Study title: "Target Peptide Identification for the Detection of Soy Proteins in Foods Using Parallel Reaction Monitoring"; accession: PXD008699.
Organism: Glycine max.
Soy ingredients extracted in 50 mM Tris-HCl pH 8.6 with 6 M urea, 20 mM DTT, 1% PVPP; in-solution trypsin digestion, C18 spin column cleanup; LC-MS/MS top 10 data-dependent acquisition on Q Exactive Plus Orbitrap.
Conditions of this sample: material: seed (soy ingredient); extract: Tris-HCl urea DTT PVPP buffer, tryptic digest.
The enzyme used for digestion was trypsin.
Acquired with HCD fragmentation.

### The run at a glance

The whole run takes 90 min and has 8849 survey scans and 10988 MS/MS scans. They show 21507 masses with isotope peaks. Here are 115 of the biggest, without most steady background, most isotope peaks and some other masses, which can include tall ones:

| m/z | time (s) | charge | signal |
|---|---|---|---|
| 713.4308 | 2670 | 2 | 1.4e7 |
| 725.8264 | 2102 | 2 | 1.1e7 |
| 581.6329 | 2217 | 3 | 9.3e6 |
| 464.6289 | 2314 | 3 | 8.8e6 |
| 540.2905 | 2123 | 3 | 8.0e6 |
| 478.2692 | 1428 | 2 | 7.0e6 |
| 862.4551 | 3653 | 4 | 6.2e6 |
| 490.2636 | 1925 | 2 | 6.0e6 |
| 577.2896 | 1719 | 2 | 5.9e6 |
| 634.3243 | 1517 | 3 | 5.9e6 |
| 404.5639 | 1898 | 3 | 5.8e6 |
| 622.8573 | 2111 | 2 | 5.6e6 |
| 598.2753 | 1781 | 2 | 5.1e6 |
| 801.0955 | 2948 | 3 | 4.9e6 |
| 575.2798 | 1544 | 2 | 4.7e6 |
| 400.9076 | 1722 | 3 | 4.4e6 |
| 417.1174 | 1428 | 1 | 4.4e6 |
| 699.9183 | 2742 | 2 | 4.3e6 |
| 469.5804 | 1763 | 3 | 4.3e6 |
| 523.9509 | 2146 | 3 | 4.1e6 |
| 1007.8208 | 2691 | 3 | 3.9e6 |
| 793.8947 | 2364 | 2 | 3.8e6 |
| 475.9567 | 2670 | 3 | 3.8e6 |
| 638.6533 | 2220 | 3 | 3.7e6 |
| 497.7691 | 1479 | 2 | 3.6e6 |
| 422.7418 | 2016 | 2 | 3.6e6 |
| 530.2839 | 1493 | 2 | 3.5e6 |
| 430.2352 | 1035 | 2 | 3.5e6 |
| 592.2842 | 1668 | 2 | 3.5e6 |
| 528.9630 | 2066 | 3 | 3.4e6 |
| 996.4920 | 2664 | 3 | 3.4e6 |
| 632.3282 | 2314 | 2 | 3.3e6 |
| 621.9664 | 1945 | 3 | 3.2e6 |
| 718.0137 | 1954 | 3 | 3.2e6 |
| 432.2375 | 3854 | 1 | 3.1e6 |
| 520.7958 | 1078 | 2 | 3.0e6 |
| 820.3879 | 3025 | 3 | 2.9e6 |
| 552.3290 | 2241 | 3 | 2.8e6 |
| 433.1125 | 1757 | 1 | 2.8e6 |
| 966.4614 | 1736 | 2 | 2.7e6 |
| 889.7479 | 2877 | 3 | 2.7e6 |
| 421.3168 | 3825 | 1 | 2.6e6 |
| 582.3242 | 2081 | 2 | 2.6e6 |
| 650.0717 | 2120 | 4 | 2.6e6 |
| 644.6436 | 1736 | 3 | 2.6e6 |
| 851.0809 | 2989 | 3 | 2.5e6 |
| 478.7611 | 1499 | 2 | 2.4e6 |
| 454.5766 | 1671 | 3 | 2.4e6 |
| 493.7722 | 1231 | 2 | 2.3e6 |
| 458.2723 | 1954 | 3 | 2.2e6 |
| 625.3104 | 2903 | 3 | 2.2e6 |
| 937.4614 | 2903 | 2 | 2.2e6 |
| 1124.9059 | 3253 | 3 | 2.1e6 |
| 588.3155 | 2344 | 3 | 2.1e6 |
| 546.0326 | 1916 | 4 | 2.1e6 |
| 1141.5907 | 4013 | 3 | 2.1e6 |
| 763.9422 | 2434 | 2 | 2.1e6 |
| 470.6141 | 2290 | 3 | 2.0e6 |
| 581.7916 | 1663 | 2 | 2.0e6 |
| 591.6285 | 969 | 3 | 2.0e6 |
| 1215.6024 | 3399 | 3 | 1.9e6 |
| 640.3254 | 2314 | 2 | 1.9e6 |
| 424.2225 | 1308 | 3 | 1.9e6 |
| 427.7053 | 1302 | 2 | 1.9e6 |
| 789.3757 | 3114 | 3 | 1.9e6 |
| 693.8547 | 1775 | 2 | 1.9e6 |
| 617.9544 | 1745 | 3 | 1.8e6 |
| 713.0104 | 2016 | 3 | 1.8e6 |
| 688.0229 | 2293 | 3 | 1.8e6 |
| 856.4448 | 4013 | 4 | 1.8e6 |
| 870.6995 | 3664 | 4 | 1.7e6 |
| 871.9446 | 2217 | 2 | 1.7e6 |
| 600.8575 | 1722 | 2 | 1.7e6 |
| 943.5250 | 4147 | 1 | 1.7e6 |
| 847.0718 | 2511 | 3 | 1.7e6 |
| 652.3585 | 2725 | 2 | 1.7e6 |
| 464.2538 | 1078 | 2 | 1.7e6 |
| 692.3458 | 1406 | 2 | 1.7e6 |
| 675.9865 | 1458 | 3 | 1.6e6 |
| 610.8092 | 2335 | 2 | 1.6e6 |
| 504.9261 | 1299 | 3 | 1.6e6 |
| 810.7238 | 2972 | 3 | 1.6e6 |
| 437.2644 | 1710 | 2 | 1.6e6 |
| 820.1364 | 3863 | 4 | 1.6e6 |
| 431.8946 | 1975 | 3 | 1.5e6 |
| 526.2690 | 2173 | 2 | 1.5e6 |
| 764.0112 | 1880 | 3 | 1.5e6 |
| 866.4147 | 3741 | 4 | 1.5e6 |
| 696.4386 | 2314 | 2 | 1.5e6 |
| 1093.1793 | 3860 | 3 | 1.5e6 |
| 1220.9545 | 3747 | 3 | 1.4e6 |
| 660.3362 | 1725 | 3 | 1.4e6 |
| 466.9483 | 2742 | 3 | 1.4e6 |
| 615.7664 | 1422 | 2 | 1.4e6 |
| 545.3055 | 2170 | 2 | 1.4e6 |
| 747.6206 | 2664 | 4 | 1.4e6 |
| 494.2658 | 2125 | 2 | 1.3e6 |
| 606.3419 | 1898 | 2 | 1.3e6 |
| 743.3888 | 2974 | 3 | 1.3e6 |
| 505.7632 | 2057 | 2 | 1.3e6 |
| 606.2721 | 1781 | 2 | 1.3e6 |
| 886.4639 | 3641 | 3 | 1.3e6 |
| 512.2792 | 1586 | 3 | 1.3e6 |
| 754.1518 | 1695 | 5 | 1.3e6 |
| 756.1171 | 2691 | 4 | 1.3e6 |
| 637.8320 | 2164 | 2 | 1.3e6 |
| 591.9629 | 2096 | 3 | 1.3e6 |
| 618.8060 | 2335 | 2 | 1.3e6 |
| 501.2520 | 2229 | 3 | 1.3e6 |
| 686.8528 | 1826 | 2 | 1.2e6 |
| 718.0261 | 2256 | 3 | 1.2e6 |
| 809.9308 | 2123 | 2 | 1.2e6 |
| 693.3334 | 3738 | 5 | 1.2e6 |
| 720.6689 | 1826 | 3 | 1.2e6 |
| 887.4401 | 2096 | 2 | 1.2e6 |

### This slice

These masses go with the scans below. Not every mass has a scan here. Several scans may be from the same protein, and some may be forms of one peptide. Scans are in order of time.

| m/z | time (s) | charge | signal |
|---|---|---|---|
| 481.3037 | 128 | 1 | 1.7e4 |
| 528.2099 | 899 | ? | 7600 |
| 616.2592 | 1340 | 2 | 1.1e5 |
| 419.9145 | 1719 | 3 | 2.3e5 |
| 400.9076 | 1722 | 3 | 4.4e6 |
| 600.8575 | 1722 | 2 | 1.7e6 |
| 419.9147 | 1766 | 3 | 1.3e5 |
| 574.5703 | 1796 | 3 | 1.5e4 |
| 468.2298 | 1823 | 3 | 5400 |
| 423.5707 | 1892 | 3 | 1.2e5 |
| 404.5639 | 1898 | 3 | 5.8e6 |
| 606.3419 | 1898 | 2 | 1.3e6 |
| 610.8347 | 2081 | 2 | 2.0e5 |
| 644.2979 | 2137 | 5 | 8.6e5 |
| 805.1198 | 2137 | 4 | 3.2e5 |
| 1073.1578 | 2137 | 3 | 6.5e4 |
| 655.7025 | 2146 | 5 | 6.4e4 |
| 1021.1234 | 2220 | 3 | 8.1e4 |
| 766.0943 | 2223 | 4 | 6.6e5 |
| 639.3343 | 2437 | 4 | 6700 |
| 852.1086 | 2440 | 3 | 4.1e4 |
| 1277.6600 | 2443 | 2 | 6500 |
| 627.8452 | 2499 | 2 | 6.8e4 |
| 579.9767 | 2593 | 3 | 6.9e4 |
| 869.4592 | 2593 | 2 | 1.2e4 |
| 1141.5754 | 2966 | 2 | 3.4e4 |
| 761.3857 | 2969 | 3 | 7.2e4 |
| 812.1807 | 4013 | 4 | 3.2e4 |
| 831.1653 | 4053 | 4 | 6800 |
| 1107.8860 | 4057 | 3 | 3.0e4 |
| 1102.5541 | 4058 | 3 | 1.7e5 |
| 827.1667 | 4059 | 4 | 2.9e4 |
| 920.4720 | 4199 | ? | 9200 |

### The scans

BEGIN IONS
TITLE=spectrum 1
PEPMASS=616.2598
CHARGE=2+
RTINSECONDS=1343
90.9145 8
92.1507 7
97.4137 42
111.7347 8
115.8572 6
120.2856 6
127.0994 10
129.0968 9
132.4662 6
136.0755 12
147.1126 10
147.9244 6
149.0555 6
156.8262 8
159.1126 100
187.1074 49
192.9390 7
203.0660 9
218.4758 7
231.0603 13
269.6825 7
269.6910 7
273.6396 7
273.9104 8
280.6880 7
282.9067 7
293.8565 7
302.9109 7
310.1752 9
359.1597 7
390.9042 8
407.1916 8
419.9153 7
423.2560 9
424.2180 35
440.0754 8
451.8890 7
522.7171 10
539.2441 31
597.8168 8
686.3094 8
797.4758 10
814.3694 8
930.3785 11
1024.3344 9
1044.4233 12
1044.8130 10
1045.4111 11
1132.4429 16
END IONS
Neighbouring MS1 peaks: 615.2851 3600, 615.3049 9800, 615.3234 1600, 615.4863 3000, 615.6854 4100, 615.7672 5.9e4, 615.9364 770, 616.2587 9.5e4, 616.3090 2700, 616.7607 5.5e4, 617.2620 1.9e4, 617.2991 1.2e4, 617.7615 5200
Proposed sequence: VSDDEFN(+0.98)NYK
Match confidence: near certain
Matched peaks: 147.11 is y1; 310.18 is y2; 424.22 is y3; 539.24 is y4; 686.31 is y5; 930.38 is y7; 1045.41 is y8; 1132.44 is y9; 187.11 is b2; 407.19 is y3-17; 159.11 is a2; 203.07 is int SD; 231.06 is int DD; 136.08 is Y immonium

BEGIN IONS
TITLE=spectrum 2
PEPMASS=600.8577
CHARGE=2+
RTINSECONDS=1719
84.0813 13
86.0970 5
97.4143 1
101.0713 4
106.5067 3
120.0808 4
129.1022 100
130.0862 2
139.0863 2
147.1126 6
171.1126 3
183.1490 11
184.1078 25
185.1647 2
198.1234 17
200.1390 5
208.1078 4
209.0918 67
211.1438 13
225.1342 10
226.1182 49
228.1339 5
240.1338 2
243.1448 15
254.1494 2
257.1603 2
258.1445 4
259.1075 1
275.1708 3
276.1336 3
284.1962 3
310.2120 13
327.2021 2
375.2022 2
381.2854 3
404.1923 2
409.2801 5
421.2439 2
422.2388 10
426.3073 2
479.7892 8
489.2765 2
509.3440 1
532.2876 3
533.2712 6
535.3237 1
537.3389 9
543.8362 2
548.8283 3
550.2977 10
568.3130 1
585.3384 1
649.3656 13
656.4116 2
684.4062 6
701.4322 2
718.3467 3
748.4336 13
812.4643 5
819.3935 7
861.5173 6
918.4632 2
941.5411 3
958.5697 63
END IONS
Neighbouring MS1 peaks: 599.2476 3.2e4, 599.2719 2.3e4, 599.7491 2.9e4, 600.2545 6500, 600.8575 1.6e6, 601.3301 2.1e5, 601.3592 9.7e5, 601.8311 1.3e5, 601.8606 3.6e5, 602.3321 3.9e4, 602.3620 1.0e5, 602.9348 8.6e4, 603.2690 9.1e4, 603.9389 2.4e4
Proposed sequence: NKPLVVQFQK
Match confidence: near certain
Matched peaks: 147.11 is y1; 275.17 is y2; 422.24 is y3; 550.30 is y4; 649.37 is y5; 748.43 is y6; 861.52 is y7; 958.57 is y8; 479.79 is y8^2+; 543.84 is y9^2+; 243.14 is b2; 129.10 is y1-18; 130.09 is y1-17; 257.16 is y2-18; 258.14 is y2-17; 532.29 is y4-18; 533.27 is y4-17; 941.54 is y8-17; 225.13 is b2-18; 226.12 is b2-17; 535.32 is b5-17; 310.21 is int PLV; 327.20 is int VVQ; 375.20 is int VQF; 404.19 is int QFQ; 409.28 is int PLVV; 537.34 is int PLVVQ; 684.41 is int PLVVQF; 84.08 is K-17 immonium; 86.10 is L/I immonium; 101.07 is Q immonium; 120.08 is F immonium

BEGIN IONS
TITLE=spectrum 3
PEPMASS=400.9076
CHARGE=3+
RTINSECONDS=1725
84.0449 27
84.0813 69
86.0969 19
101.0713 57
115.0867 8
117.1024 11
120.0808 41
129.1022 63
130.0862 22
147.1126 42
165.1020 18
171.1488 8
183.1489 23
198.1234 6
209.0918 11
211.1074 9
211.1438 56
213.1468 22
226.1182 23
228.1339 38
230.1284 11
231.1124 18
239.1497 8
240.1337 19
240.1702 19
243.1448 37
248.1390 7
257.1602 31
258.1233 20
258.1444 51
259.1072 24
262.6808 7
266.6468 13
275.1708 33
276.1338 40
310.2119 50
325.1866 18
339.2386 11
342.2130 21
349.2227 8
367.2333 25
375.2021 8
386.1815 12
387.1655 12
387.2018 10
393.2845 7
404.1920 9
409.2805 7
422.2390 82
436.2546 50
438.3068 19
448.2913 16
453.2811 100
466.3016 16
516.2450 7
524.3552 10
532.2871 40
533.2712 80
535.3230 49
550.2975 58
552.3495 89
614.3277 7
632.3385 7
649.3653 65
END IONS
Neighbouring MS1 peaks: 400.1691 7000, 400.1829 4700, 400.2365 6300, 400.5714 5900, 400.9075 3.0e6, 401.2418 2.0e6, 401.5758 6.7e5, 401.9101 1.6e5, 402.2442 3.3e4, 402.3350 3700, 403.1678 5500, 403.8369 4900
Same neutral mass as scan 2, at another charge and at about the same time. Recurring here: scan 2's b2, y1, y2, y3, y4 and y5.
Proposed sequence: NKPLVVQFQK
Match confidence: near certain
Matched peaks: 147.11 is y1; 275.17 is y2; 422.24 is y3; 550.30 is y4; 649.37 is y5; 325.19 is y5^2+; 243.14 is b2; 453.28 is b4; 552.35 is b5; 129.10 is y1-18; 130.09 is y1-17; 257.16 is y2-18; 258.14 is y2-17; 532.29 is y4-18; 533.27 is y4-17; 632.34 is y5-17; 226.12 is b2-17; 436.25 is b4-17; 535.32 is b5-17; 524.36 is a5; 183.15 is int PL-28; 211.14 is int PL; 228.13 is int VQ; 248.14 is int QF-28; 276.13 is int QF; 310.21 is int PLV; 339.24 is int KPL; 375.20 is int VQF; 404.19 is int QFQ; 409.28 is int PLVV; 438.31 is int KPLV; 84.04 is Q-17 immonium; 84.08 is K-17 immonium; 86.10 is L/I immonium; 101.07 is Q immonium; 120.08 is F immonium

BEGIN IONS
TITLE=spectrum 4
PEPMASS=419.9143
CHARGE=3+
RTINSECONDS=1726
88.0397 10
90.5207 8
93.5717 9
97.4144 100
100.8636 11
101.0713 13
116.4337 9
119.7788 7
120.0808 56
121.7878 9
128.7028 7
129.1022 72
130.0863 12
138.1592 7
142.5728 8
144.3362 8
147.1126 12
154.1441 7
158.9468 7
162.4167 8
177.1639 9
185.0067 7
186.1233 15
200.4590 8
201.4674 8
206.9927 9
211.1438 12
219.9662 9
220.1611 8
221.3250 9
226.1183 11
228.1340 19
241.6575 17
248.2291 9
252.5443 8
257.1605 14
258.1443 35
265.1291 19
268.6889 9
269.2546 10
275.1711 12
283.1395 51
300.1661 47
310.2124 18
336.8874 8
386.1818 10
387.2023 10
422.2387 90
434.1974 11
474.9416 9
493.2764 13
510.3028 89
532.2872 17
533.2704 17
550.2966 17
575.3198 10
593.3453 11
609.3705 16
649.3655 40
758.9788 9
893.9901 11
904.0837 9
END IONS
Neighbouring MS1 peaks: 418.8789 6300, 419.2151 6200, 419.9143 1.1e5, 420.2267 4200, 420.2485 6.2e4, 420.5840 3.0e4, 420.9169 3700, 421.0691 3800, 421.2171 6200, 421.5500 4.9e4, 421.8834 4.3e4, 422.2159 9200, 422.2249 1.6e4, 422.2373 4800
Proposed sequence: NK(+57.02)PLVVQFQK
Match confidence: toss-up
Also possible: (+57.02)-NKPLVVQFQK (long shot)
The doubt is over which residue is modified.
Matched peaks (top candidate): 147.11 is y1; 275.17 is y2; 422.24 is y3; 550.30 is y4; 649.37 is y5; 300.17 is b2; 510.30 is b4; 609.37 is b5; 129.10 is y1-18; 130.09 is y1-17; 257.16 is y2-18; 258.14 is y2-17; 532.29 is y4-18; 533.27 is y4-17; 283.14 is b2-17; 493.28 is b4-17; 211.14 is int PL; 228.13 is int VQ; 310.21 is int PLV; 101.07 is Q immonium; 120.08 is F immonium

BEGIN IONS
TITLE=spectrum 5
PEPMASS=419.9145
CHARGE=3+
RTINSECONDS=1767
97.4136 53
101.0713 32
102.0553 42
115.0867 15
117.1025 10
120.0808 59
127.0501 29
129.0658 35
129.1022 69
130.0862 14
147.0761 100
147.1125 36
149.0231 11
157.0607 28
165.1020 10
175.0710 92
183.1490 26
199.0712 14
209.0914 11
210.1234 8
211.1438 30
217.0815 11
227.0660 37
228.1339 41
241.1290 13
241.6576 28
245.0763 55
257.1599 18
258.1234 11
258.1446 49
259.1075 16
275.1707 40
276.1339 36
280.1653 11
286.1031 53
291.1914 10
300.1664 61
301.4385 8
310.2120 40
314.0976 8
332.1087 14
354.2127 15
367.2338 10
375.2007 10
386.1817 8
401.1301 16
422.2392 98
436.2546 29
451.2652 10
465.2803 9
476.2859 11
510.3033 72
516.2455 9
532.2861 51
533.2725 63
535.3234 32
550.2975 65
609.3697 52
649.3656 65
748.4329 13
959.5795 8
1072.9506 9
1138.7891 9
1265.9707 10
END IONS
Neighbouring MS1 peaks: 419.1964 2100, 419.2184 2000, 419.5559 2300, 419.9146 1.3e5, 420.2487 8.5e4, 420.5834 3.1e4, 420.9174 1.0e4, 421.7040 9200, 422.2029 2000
Proposed sequence: NK(+57.02)PLVVQFQK
Match confidence: toss-up
Also possible: (+57.02)-NKPLVVQFQK (long shot)
The doubt is over which residue is modified.
Matched peaks (top candidate): 147.11 is y1; 275.17 is y2; 422.24 is y3; 550.30 is y4; 649.37 is y5; 748.43 is y6; 300.17 is b2; 510.30 is b4; 609.37 is b5; 129.10 is y1-18; 130.09 is y1-17; 257.16 is y2-18; 258.14 is y2-17; 532.29 is y4-18; 533.27 is y4-17; 310.21 is int PLV; 375.20 is int VQF; 101.07 is Q immonium; 120.08 is F immonium

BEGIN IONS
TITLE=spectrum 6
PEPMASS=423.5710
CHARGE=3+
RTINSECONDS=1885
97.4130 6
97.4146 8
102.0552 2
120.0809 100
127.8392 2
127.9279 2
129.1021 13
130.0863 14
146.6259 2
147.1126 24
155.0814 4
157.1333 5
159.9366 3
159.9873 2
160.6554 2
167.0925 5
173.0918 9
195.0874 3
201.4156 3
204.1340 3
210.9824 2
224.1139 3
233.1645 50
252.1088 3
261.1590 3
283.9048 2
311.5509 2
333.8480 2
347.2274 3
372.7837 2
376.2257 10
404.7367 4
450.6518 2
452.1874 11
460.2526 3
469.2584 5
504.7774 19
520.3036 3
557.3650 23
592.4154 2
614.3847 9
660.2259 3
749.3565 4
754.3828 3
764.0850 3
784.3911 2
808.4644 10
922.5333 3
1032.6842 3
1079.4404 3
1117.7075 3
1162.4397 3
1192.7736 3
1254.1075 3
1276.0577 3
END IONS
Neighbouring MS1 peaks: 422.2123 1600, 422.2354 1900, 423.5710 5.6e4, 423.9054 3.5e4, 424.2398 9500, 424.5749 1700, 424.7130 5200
Proposed sequence: FIAEGH(+57.02)PLSLK
Match confidence: likely
Matched peaks: 147.11 is y1; 347.23 is y3; 557.37 is y5; 376.23 is y6^2+; 808.46 is y7; 404.74 is y7^2+; 469.26 is y8^2+; 504.78 is y9^2+; 261.16 is b2; 129.10 is y1-18; 130.09 is y1-17; 460.25 is y8-18^2+; 233.16 is a2; 224.11 is int GH(+57.02)-28; 252.11 is int GH(+57.02); 452.19 is int AEGH(+57.02); 102.06 is E immonium; 120.08 is F immonium

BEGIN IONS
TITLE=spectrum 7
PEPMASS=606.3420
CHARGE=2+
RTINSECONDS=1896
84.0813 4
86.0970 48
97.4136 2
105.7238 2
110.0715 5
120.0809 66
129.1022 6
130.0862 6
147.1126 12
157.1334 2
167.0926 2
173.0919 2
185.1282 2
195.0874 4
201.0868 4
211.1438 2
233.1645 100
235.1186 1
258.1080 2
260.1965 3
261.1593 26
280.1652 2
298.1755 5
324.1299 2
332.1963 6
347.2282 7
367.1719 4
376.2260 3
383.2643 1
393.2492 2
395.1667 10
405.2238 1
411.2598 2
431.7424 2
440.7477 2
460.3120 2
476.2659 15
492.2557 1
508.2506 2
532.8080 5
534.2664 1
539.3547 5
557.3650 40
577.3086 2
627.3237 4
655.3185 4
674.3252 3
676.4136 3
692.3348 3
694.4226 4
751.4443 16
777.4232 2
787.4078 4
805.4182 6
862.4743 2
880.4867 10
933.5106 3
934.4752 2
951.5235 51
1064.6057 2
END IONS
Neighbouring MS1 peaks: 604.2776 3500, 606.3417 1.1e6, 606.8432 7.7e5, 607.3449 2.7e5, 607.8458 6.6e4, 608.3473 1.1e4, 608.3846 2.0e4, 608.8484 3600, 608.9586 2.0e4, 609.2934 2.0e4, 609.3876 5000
Proposed sequence: FIAEGHPLSLK
Match confidence: near certain
Matched peaks: 147.11 is y1; 260.20 is y2; 347.23 is y3; 460.31 is y4; 557.37 is y5; 694.42 is y6; 751.44 is y7; 376.23 is y7^2+; 880.49 is y8; 440.75 is y8^2+; 951.52 is y9; 476.27 is y9^2+; 1064.61 is y10; 532.81 is y10^2+; 261.16 is b2; 332.20 is b3; 655.32 is b6; 129.10 is y1-18; 130.09 is y1-17; 539.35 is y5-18; 676.41 is y6-18; 862.47 is y8-18; 431.74 is y8-18^2+; 933.51 is y9-18; 934.48 is b9-18; 233.16 is a2; 627.32 is a6; 157.13 is int IA-28; 167.09 is int GH-28; 173.09 is int AE-28; 185.13 is int IA; 195.09 is int GH; 201.09 is int AE; 211.14 is int PL; 235.12 is int HP; 258.11 is int AEG; 280.17 is int PLS-18; 298.18 is int PLS; 324.13 is int EGH; 395.17 is int AEGH; 405.22 is int GHPL; 411.26 is int PLSL; 84.08 is K-17 immonium; 86.10 is L/I immonium; 110.07 is H immonium; 120.08 is F immonium

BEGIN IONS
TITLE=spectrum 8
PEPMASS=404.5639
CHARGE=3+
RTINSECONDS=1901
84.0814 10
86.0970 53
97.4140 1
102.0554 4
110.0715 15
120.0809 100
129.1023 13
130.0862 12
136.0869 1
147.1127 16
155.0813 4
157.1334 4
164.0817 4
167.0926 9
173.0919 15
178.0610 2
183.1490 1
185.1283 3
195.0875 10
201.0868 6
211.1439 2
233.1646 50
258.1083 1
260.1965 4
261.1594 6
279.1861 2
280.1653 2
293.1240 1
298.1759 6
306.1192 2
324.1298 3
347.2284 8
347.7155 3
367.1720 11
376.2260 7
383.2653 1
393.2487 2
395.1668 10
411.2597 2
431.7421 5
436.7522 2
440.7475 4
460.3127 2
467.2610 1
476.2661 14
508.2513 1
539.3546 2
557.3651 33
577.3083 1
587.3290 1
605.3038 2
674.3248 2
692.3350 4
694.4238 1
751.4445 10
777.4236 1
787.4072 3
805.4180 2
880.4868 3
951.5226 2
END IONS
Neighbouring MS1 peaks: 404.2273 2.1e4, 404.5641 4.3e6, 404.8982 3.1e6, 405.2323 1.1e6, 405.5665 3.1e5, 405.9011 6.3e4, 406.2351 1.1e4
Same neutral mass as scan 7, at another charge and at about the same time. Shared peaks include scan 7's y5, y6, y7, y7^2+, y8, y8^2+, y9 and y9^2+.
Proposed sequence: FIAEGHPLSLK
Match confidence: near certain
Matched peaks: 147.11 is y1; 260.20 is y2; 347.23 is y3; 460.31 is y4; 557.37 is y5; 279.19 is y5^2+; 694.42 is y6; 347.72 is y6^2+; 751.44 is y7; 376.23 is y7^2+; 880.49 is y8; 440.75 is y8^2+; 951.52 is y9; 476.27 is y9^2+; 261.16 is b2; 129.10 is y1-18; 130.09 is y1-17; 539.35 is y5-18; 431.74 is y8-18^2+; 467.26 is y9-18^2+; 233.16 is a2; 157.13 is int IA-28; 167.09 is int GH-28; 173.09 is int AE-28; 183.15 is int PL-28; 185.13 is int IA; 195.09 is int GH; 201.09 is int AE; 211.14 is int PL; 258.11 is int AEG; 280.17 is int PLS-18; 298.18 is int PLS; 306.12 is int EGH-18; 324.13 is int EGH; 395.17 is int AEGH; 411.26 is int PLSL; 84.08 is K-17 immonium; 86.10 is L/I immonium; 102.06 is E immonium; 110.07 is H immonium; 120.08 is F immonium

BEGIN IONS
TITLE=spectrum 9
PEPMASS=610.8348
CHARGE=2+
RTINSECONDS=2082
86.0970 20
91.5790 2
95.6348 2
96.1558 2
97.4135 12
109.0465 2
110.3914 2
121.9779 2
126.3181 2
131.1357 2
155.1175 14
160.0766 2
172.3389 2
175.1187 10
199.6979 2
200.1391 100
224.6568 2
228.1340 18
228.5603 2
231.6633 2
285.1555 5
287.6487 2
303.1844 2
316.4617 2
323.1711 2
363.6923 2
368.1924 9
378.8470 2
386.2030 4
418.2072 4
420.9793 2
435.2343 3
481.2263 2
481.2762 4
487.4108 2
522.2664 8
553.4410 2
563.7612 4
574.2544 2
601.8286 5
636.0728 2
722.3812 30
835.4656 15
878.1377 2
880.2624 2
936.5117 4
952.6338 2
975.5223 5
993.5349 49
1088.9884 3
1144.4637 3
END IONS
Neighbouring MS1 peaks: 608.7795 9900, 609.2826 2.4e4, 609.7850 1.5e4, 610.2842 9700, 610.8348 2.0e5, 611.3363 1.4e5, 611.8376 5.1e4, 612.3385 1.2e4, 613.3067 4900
Proposed sequence: (+57.02)-GIGTIISSPYR
Match confidence: likely
Matched peaks: 175.12 is y1; 435.23 is y3; 522.27 is y4; 722.38 is y6; 835.47 is y7; 936.51 is y8; 993.53 is y9; 228.13 is b2; 285.16 is b3; 386.20 is b4; 418.21 is y3-17; 975.52 is y9-18; 368.19 is b4-18; 481.28 is b5-18; 200.14 is a2; 601.83 is precursor-18^2+; 86.10 is L/I immonium

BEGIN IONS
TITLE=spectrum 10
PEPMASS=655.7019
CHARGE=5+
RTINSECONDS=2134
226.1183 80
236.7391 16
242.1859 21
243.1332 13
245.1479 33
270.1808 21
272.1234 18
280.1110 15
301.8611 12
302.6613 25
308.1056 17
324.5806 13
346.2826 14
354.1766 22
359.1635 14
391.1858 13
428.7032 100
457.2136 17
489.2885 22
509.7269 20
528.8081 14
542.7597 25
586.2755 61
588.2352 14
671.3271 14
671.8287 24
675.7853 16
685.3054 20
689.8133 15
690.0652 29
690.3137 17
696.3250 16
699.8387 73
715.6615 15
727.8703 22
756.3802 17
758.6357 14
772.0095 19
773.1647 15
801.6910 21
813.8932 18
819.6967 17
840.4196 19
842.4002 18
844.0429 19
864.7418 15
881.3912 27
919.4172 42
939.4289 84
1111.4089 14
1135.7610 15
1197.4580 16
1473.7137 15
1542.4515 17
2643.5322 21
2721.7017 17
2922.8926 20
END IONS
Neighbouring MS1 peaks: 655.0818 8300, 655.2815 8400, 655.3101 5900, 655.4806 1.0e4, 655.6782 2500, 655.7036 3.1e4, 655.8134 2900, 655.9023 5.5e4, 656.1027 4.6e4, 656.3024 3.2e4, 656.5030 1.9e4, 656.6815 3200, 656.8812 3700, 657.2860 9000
Proposed sequence: (+57.02)-LVFC(+57.02)PQQAEDDKC(+57.02)GDIGISIDHDDGTRR
Match confidence: long shot
Matched peaks: 489.29 is y4; 245.15 is y4^2+; 302.66 is y5^2+; 428.70 is y7^2+; 542.76 is y9^2+; 586.28 is y10^2+; 391.19 is y10^3+; 671.33 is y12^2+; 727.87 is y13^2+; 813.89 is y15^2+; 715.66 is y19^3+; 270.18 is b2; 242.19 is a2; 354.18 is int PQQ; 671.83 is y12^2+ iso1

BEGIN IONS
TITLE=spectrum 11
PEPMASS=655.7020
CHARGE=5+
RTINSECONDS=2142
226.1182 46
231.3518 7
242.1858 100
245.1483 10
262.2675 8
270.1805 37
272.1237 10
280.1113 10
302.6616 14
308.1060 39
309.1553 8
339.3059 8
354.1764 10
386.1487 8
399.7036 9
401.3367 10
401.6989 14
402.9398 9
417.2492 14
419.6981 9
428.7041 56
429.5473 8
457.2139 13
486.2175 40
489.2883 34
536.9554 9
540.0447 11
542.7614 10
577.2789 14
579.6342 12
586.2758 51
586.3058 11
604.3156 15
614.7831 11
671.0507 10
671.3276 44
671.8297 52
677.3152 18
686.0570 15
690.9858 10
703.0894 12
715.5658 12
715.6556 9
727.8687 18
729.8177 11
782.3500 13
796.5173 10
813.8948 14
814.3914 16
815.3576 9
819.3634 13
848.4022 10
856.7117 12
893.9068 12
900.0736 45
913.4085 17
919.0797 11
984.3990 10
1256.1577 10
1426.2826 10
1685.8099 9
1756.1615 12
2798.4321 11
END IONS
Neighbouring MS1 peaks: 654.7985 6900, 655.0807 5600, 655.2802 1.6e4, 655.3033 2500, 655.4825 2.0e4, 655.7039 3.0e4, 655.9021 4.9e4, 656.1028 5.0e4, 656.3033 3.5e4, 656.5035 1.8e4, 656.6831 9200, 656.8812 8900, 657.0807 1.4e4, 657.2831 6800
Proposed sequence: (+57.02)-LVFC(+57.02)PQQAEDDKC(+57.02)GDIGISIDHDDGTRR
Match confidence: likely
Matched peaks: 489.29 is y4; 245.15 is y4^2+; 604.32 is y5; 302.66 is y5^2+; 428.70 is y7^2+; 486.22 is y8^2+; 542.76 is y9^2+; 586.28 is y10^2+; 671.33 is y12^2+; 727.87 is y13^2+; 813.89 is y15^2+; 893.91 is y16^2+; 677.32 is y18^3+; 715.66 is y19^3+; 782.35 is y21^3+; 900.07 is y24^3+; 270.18 is b2; 417.25 is b3; 577.28 is b4; 586.31 is y5-18; 419.70 is y7-18^2+; 242.19 is a2; 226.12 is int PQ; 280.11 is int FC(+57.02)-28; 308.11 is int FC(+57.02); 354.18 is int PQQ; 386.15 is int C(+57.02)PQ; 671.83 is y12^2+ iso1; 814.39 is y15^2+ iso1

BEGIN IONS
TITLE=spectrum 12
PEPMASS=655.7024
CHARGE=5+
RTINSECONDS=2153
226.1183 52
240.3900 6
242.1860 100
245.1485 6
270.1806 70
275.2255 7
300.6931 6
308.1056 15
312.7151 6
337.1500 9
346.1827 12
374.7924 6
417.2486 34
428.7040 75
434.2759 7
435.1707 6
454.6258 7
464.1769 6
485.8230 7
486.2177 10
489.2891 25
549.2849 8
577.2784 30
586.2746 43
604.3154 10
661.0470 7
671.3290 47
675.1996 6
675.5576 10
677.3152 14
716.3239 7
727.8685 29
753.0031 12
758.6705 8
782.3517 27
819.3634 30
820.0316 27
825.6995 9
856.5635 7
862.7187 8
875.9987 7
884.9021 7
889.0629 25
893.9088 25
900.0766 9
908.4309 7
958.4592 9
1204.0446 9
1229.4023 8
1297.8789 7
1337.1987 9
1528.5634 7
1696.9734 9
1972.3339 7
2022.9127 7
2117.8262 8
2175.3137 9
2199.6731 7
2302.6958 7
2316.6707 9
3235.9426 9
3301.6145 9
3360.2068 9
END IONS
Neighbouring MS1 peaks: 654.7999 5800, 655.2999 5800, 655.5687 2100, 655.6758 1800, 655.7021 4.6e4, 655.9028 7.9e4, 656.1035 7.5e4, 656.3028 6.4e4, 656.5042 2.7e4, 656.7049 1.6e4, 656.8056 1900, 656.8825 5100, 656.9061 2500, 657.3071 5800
Proposed sequence: (+57.02)-LVFC(+57.02)PQQAEDDKC(+57.02)GDIGISIDHDDGTRR
Match confidence: likely
Matched peaks: 489.29 is y4; 245.15 is y4^2+; 604.32 is y5; 428.70 is y7^2+; 486.22 is y8^2+; 586.27 is y10^2+; 671.33 is y12^2+; 727.87 is y13^2+; 893.91 is y16^2+; 677.32 is y18^3+; 758.67 is y20^3+; 782.35 is y21^3+; 900.08 is y24^3+; 270.18 is b2; 417.25 is b3; 577.28 is b4; 884.90 is y16-18^2+; 242.19 is a2; 549.28 is a4; 226.12 is int PQ; 308.11 is int FC(+57.02)

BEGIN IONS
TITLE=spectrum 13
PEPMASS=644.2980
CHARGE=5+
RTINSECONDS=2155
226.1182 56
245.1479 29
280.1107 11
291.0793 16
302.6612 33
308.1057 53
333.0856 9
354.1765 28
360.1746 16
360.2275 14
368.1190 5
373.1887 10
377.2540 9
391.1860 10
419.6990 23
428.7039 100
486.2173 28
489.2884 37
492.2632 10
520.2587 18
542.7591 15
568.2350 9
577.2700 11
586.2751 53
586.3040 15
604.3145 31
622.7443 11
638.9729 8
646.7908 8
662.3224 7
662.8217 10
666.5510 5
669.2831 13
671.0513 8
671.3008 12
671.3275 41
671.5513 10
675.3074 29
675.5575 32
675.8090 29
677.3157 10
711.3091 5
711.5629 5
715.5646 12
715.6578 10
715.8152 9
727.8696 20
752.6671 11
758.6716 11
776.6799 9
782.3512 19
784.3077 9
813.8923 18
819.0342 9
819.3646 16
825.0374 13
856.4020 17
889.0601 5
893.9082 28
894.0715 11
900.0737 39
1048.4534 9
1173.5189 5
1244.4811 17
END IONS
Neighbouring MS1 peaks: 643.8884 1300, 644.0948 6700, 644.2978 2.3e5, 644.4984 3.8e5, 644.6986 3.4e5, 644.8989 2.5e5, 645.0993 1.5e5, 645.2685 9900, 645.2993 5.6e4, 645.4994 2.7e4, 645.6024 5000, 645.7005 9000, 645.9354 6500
Proposed sequence: LVFC(+57.02)PQQAEDDKC(+57.02)GDIGISIDHDDGTRR
Match confidence: near certain
Matched peaks: 489.29 is y4; 245.15 is y4^2+; 604.31 is y5; 302.66 is y5^2+; 360.17 is y6^2+; 856.40 is y7; 428.70 is y7^2+; 486.22 is y8^2+; 542.76 is y9^2+; 586.28 is y10^2+; 391.19 is y10^3+; 671.33 is y12^2+; 727.87 is y13^2+; 813.89 is y15^2+; 893.91 is y16^2+; 638.97 is y17^3+; 677.32 is y18^3+; 715.66 is y19^3+; 758.67 is y20^3+; 782.35 is y21^3+; 825.04 is y22^3+; 900.07 is y24^3+; 360.23 is b3; 520.26 is b4; 586.30 is y5-18; 419.70 is y7-18^2+; 577.27 is y10-18^2+; 662.32 is y12-18^2+; 492.26 is a4; 226.12 is int PQ; 280.11 is int FC(+57.02)-28; 308.11 is int FC(+57.02); 333.09 is int C(+57.02)GD; 354.18 is int PQQ; 368.12 is int DHD; 669.28 is int PQQAED; 662.82 is y12-18^2+ iso1

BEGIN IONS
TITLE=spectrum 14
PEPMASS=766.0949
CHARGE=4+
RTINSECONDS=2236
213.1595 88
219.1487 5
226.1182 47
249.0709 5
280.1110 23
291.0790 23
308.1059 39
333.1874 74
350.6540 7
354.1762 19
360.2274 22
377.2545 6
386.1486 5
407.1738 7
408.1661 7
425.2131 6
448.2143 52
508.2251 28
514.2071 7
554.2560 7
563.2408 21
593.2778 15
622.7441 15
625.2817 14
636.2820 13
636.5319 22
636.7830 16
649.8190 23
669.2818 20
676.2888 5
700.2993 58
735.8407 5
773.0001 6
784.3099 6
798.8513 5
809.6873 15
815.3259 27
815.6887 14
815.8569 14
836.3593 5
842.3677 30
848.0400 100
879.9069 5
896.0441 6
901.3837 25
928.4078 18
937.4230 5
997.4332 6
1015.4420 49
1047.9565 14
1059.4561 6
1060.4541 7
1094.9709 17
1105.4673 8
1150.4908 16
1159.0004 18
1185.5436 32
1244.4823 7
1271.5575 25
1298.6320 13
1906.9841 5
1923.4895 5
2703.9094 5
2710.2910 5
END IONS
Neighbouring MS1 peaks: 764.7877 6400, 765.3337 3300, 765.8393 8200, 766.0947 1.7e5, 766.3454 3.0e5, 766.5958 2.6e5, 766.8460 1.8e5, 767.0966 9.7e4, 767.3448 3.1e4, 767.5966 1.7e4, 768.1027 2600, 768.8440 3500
Relative to scan 13, the neutral mass is about 156.10 Da lighter. Shared peaks include scan 13's b3. Shifted by that mass, divided by the ion's charge: that scan's y4 to 333.19 (y3 here), y5 to 448.21 (y4 here), y7 to 700.30 (y6 here), y7^2+ to 350.65 (y6^2+ here), y8^2+ to 408.17 (y7^2+ here).
Proposed sequence: LVFC(+57.02)PQQAEDDKC(+57.02)GDIGISIDHDDGTR
Match confidence: near certain
Matched peaks: 333.19 is y3; 448.21 is y4; 563.24 is y5; 700.30 is y6; 350.65 is y6^2+; 815.33 is y7; 408.17 is y7^2+; 928.41 is y8; 1015.44 is y9; 508.23 is y9^2+; 1185.54 is y11; 593.28 is y11^2+; 1298.63 is y12; 649.82 is y12^2+; 735.84 is y14^2+; 815.86 is y15^2+; 879.91 is y16^2+; 937.42 is y17^2+; 625.28 is y17^3+; 1059.46 is y19^2+; 1094.97 is y20^2+; 1159.00 is y21^2+; 773.00 is y21^3+; 815.69 is y22^3+; 1271.56 is y23^2+; 848.04 is y23^3+; 901.38 is y24^3+; 676.29 is y24^4+; 213.16 is b2; 360.23 is b3; 997.43 is y9-18; 1150.49 is y21-17^2+; 226.12 is int PQ; 280.11 is int FC(+57.02)-28; 308.11 is int FC(+57.02); 354.18 is int PQQ; 386.15 is int C(+57.02)PQ; 407.17 is int VFC(+57.02); 425.21 is int PQQA; 514.21 is int C(+57.02)PQQ; 554.26 is int PQQAE; 669.28 is int PQQAED

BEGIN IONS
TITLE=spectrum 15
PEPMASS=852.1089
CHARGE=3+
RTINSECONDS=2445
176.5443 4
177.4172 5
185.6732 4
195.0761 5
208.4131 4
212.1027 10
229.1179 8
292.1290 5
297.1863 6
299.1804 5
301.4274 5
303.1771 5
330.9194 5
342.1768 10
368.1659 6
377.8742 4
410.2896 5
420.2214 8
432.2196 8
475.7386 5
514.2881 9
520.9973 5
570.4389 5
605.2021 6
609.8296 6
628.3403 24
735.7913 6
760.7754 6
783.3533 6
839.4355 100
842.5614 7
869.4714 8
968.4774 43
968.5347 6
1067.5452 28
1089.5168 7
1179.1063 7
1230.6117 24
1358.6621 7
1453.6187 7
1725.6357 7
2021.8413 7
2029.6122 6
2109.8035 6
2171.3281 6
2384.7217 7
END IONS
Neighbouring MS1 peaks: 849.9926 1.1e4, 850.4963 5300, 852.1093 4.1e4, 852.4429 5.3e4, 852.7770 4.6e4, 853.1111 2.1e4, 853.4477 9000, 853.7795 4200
Proposed sequence: IITEAVGGQVVEQYVEPNPVEAGR
Match confidence: very likely
Matched peaks: 303.18 is y3; 432.22 is y4; 628.34 is y6; 839.44 is y8; 420.22 is y8^2+; 968.48 is y9; 1067.55 is y10; 1230.61 is y11; 1358.66 is y12; 869.47 is b9; 968.53 is b10; 475.74 is y9-18^2+; 212.10 is int PN; 229.12 is int VE; 292.13 is int QY; 342.18 is int VGGQ

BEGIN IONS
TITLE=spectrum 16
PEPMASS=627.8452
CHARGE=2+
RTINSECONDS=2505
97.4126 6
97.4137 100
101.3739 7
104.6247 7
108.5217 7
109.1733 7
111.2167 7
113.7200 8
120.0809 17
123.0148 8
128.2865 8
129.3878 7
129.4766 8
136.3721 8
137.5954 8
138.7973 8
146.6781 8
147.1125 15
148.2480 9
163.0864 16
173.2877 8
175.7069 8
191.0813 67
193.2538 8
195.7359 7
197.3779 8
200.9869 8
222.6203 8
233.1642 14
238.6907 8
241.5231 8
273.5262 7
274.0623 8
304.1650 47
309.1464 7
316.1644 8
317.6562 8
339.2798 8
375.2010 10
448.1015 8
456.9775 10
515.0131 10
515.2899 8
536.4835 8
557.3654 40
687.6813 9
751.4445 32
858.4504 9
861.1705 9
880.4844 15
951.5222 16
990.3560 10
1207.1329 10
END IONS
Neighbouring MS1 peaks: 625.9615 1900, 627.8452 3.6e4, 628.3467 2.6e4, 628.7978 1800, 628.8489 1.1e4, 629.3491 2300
Relative to scan 8, this peptide measures about 43.01 Da heavier. Recurring here: scan 8's y1, y5, y7, y8 and y9. Shifted by that mass: scan 8's b2 to 304.17.
Proposed sequence: (+43.01)-FIAEGHPLSLK
Match confidence: very likely
Matched peaks: 147.11 is y1; 557.37 is y5; 751.44 is y7; 880.48 is y8; 951.52 is y9; 191.08 is b1; 304.17 is b2; 375.20 is b3; 163.09 is a1; 120.08 is F immonium

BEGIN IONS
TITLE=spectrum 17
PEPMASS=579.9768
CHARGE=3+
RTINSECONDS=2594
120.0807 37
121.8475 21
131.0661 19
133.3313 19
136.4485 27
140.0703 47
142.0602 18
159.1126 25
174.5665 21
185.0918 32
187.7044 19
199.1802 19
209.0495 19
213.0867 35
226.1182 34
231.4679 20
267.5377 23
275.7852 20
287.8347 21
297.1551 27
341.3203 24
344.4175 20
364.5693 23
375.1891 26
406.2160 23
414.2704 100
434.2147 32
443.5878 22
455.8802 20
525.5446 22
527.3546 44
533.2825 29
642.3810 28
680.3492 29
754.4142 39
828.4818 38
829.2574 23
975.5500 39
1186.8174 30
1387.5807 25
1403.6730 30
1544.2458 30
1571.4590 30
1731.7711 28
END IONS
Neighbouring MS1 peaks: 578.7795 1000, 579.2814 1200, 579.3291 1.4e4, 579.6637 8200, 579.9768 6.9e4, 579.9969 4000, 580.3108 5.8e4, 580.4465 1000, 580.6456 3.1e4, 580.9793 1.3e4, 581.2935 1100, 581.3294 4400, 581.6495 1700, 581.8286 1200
Proposed sequence: ETPQAHVFSVDLPGLK
Match confidence: very likely
Matched peaks: 159.11 is y3^2+; 414.27 is y4; 527.35 is y5; 642.38 is y6; 828.48 is y8; 975.55 is y9; 754.41 is y14^2+; 213.09 is b2-18; 297.16 is int PQA; 434.21 is int PQAH; 533.28 is int PQAHV; 680.35 is int PQAHVF; 120.08 is F immonium

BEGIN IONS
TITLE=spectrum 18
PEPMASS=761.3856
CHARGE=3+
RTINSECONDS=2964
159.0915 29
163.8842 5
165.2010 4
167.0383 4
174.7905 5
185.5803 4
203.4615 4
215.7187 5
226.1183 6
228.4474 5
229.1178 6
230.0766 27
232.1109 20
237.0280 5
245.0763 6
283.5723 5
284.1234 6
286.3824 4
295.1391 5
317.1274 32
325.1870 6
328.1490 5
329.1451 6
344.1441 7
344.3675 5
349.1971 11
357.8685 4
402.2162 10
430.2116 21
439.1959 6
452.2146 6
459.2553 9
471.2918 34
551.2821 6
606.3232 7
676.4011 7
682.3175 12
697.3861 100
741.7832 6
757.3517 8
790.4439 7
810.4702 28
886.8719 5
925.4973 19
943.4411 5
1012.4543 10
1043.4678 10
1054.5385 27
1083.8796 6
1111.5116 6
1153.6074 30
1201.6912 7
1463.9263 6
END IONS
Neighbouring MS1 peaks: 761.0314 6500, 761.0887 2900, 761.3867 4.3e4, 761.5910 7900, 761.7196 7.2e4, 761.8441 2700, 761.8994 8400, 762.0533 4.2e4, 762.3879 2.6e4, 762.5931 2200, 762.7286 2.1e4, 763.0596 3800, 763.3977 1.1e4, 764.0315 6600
Proposed sequence: C(+57.02)VGIPTEWSVVEDLPEGPAVK
Match confidence: near certain
Matched peaks: 471.29 is y5; 697.39 is y7; 349.20 is y7^2+; 810.47 is y8; 925.50 is y9; 1054.54 is y10; 1153.61 is y11; 317.13 is b3; 430.21 is b4; 757.35 is b7; 943.44 is b8; 1012.45 is b9-18; 232.11 is a2; 402.22 is a4; 226.12 is int GPA; 229.12 is int VE; 245.08 is int ED; 284.12 is int PEG; 325.19 is int GPAV; 328.15 is int PTE; 344.14 is int VED; 452.21 is int PEGPA; 551.28 is int PEGPAV; 159.09 is W immonium

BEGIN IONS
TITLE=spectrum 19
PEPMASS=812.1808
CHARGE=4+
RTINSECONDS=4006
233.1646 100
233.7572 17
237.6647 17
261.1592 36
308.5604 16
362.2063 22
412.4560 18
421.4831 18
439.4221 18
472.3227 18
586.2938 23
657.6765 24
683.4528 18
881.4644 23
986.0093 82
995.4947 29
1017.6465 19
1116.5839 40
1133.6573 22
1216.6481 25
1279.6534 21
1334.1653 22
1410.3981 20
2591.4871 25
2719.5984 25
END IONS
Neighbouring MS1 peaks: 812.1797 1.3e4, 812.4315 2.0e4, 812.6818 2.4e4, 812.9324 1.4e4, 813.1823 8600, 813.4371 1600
Proposed sequence: FITLEPNSLFLPVLLHADMVFYVHTGSGK
Match confidence: toss-up
Matched peaks: 586.29 is y6; 995.49 is y9; 986.01 is y18^2+; 657.68 is y18^3+; 881.46 is y24^3+; 261.16 is b2; 362.21 is b3; 233.16 is a2

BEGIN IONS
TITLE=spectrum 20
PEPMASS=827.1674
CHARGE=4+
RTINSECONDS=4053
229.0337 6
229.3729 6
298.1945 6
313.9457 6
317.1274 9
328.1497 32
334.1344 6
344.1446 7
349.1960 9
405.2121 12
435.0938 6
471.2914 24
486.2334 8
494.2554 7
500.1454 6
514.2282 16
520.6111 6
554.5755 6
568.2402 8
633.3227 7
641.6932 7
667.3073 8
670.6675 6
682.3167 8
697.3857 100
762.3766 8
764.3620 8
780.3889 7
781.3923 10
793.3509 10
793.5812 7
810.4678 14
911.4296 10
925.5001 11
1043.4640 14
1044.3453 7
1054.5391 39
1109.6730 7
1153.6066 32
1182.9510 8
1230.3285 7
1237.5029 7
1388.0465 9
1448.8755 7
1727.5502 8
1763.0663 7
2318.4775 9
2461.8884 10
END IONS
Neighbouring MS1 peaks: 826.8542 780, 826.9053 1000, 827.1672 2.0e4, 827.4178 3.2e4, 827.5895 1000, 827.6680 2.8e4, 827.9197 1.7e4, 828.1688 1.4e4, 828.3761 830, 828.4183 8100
Against scan 18, this peptide measures about 1023.51 Da heavier. The peaks in common include scan 18's y5, y7, y7^2+, y8, y9, y10 and y11.
Proposed sequence: FDSFAVIMLC(+57.02)VGIPTEWSVVEDLPEGPAVK
Match confidence: very likely
Matched peaks: 471.29 is y5; 697.39 is y7; 349.20 is y7^2+; 810.47 is y8; 925.50 is y9; 1054.54 is y10; 1153.61 is y11; 568.24 is b5; 667.31 is b6; 780.39 is b7; 911.43 is b8; 762.38 is b7-18; 317.13 is int C(+57.02)VG; 328.15 is int PTE; 344.14 is int VED; 405.21 is int SFAV; 514.23 is int PTEW

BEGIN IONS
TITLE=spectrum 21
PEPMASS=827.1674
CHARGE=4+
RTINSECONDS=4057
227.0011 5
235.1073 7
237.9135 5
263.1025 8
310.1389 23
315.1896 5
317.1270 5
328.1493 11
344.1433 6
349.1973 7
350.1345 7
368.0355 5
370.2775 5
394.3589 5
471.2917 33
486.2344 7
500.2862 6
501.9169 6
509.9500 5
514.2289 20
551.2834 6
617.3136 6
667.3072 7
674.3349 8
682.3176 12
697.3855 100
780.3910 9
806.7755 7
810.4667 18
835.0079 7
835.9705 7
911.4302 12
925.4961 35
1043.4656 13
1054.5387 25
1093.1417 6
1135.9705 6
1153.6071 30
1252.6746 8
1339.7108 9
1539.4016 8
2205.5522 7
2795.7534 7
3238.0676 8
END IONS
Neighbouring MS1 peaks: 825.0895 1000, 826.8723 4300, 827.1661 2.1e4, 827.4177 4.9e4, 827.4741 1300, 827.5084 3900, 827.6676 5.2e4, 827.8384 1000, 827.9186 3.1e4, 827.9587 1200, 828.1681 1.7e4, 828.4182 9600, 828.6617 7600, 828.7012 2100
Same precursor as scan 20 and at about the same time. Recurring here: scan 20's b8, y5, y7, y7^2+, y8, y9, y10 and y11.
Proposed sequence: FDSFAVIMLC(+57.02)VGIPTEWSVVEDLPEGPAVK
Match confidence: very likely
Matched peaks: 471.29 is y5; 697.39 is y7; 349.20 is y7^2+; 810.47 is y8; 925.50 is y9; 1054.54 is y10; 1153.61 is y11; 1252.67 is y12; 1339.71 is y13; 263.10 is b2; 350.13 is b3; 667.31 is b6; 780.39 is b7; 911.43 is b8; 235.11 is a2; 310.14 is int PTE-18; 317.13 is int C(+57.02)VG; 328.15 is int PTE; 344.14 is int VED; 514.23 is int PTEW; 551.28 is int PEGPAV

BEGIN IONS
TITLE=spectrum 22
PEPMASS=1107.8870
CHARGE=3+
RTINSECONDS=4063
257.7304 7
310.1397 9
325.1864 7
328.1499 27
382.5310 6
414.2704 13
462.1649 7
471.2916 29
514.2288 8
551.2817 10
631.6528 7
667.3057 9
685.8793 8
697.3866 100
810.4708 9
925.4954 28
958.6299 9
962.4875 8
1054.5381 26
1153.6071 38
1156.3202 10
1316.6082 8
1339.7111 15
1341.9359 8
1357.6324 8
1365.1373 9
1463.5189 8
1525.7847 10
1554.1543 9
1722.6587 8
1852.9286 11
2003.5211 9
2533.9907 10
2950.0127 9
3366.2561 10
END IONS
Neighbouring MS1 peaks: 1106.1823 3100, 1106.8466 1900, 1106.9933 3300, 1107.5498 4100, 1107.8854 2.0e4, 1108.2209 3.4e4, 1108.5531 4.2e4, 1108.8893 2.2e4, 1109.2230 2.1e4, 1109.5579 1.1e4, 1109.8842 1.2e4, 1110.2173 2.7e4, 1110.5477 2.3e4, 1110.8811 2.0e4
Against scan 20, the neutral mass is about 16.00 Da heavier. Shared peaks include that scan's b6, y5, y7, y8, y9, y10 and y11.
Proposed sequence: FDSFAVIM(+15.99)LC(+57.02)VGIPTEWSVVEDLPEGPAVK
Match confidence: very likely
Matched peaks: 414.27 is y4; 471.29 is y5; 697.39 is y7; 810.47 is y8; 925.50 is y9; 1054.54 is y10; 1153.61 is y11; 1339.71 is y13; 1525.78 is y14; 1852.93 is y17; 667.31 is b6; 310.14 is int PTE-18; 325.19 is int GPAV; 328.15 is int PTE; 514.23 is int PTEW; 551.28 is int PEGPAV

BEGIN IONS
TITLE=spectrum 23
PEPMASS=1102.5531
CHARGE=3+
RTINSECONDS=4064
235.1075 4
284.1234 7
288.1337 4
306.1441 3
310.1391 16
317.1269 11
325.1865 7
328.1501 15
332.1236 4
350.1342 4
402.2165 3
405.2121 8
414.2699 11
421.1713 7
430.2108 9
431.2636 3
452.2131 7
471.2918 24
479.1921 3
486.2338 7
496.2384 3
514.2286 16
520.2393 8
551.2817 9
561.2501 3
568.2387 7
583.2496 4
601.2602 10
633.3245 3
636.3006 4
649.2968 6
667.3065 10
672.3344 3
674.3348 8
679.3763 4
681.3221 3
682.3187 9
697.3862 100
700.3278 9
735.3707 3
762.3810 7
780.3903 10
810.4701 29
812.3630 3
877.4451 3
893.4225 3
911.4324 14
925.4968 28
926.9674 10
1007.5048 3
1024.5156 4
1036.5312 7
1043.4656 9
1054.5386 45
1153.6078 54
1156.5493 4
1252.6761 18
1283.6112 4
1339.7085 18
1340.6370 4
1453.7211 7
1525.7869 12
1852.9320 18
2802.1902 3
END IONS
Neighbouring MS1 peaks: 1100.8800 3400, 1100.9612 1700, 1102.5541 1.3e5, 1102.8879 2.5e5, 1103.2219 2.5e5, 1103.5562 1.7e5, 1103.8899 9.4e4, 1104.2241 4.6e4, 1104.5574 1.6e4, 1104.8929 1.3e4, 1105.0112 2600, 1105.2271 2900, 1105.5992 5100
The same neutral mass as scan 20, in a different charge state and at about the same time. Shared peaks include scan 20's b7, b8, y5, y7, y8, y9, y10 and y11.
Proposed sequence: FDSFAVIMLC(+57.02)VGIPTEWSVVEDLPEGPAVK
Match confidence: near certain
Matched peaks: 414.27 is y4; 471.29 is y5; 697.39 is y7; 810.47 is y8; 925.50 is y9; 1054.54 is y10; 1153.61 is y11; 1252.68 is y12; 1339.71 is y13; 1525.79 is y14; 1852.93 is y17; 926.97 is y17^2+; 350.13 is b3; 568.24 is b5; 667.31 is b6; 780.39 is b7; 911.43 is b8; 1024.52 is b9; 1283.61 is b11; 1340.64 is b12; 1453.72 is b13; 679.38 is y7-18; 1036.53 is y10-18; 332.12 is b3-18; 479.19 is b4-18; 649.30 is b6-18; 762.38 is b7-18; 893.42 is b8-18; 235.11 is a2; 284.12 is int PEG; 288.13 is int SFA-18; 306.14 is int SFA; 310.14 is int PTE-18; 317.13 is int C(+57.02)VG; 325.19 is int GPAV; 328.15 is int PTE; 405.21 is int SFAV; 421.17 is int DSFA; 430.21 is int LC(+57.02)VG; 431.26 is int FAVI; 452.21 is int PEGPA; 514.23 is int PTEW; 551.28 is int PEGPAV; 601.26 is int PTEWS; 700.33 is int PTEWSV

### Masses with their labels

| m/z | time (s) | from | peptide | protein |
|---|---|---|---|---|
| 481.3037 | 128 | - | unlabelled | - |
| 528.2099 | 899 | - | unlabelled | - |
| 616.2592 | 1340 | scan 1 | VSDDEFN(+0.98)NYK | KTI3 (or a close relative) |
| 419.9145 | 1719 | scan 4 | NK(+57.02)PLVVQFQK (only a guess) | KTI3 (or a close relative), if the peptide is right |
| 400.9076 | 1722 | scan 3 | NKPLVVQFQK | KTI3 (or a close relative) |
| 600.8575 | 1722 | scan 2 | NKPLVVQFQK | KTI3 (or a close relative) |
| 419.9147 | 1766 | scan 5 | NK(+57.02)PLVVQFQK (only a guess) | KTI3 (or a close relative), if the peptide is right |
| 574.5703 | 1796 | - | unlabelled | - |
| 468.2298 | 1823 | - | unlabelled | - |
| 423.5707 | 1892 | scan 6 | FIAEGH(+57.02)PLSLK (uncertain) | KTI3, if the peptide is right |
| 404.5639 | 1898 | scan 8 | FIAEGHPLSLK | KTI3 |
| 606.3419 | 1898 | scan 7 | FIAEGHPLSLK | KTI3 |
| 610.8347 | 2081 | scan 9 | (+57.02)-GIGTIISSPYR (uncertain) | KTI3, if the peptide is right |
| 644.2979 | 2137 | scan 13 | LVFC(+57.02)PQQAEDDKC(+57.02)GDIGISIDHDDGTRR | KTI3 |
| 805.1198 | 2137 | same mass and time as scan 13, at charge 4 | LVFC(+57.02)PQQAEDDKC(+57.02)GDIGISIDHDDGTRR | KTI3 |
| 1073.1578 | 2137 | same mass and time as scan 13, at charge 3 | LVFC(+57.02)PQQAEDDKC(+57.02)GDIGISIDHDDGTRR | KTI3 |
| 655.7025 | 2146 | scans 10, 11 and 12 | (+57.02)-LVFC(+57.02)PQQAEDDKC(+57.02)GDIGISIDHDDGTRR (uncertain) | KTI3, if the peptide is right |
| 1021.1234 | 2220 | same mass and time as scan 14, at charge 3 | LVFC(+57.02)PQQAEDDKC(+57.02)GDIGISIDHDDGTR | KTI3 |
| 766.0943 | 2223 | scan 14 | LVFC(+57.02)PQQAEDDKC(+57.02)GDIGISIDHDDGTR | KTI3 |
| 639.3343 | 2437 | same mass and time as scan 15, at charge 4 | IITEAVGGQVVEQYVEPNPVEAGR | PM24 |
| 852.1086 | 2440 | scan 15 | IITEAVGGQVVEQYVEPNPVEAGR | PM24 |
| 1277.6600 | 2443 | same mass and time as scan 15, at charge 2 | IITEAVGGQVVEQYVEPNPVEAGR | PM24 |
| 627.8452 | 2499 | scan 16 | (+43.01)-FIAEGHPLSLK | KTI3 |
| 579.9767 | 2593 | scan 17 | ETPQAHVFSVDLPGLK | Uncharacterized protein (A0A0R0L186) |
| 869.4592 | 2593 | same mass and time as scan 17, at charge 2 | ETPQAHVFSVDLPGLK | Uncharacterized protein (A0A0R0L186) |
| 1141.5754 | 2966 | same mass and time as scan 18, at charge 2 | C(+57.02)VGIPTEWSVVEDLPEGPAVK | KTI3 (or a close relative) |
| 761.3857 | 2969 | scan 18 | C(+57.02)VGIPTEWSVVEDLPEGPAVK | KTI3 (or a close relative) |
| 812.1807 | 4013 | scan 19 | FITLEPNSLFLPVLLHADMVFYVHTGSGK (uncertain) | Cupin type-1 domain-containing protein (K7K4G2), if the peptide is right |
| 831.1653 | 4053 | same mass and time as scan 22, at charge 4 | FDSFAVIM(+15.99)LC(+57.02)VGIPTEWSVVEDLPEGPAVK | KTI3 (or a close relative) |
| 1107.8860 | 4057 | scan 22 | FDSFAVIM(+15.99)LC(+57.02)VGIPTEWSVVEDLPEGPAVK | KTI3 (or a close relative) |
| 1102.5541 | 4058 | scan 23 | FDSFAVIMLC(+57.02)VGIPTEWSVVEDLPEGPAVK | KTI3 (or a close relative) |
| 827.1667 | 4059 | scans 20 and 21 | FDSFAVIMLC(+57.02)VGIPTEWSVVEDLPEGPAVK | KTI3 (or a close relative) |
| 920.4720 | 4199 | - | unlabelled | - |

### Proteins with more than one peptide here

- Scans 1, 2, 3, 7, 8, 13, 14, 16, 18, 20, 21, 22 and 23: 7 peptides of Trypsin inhibitor A (KTI3, P01070). These scans cover residues 90-130, 147-184 and 190-199 of its 216 residues. 4 of the peptides could also come from a close relative. Scans 4, 5, 6, 9, 10, 11 and 12 may belong here too.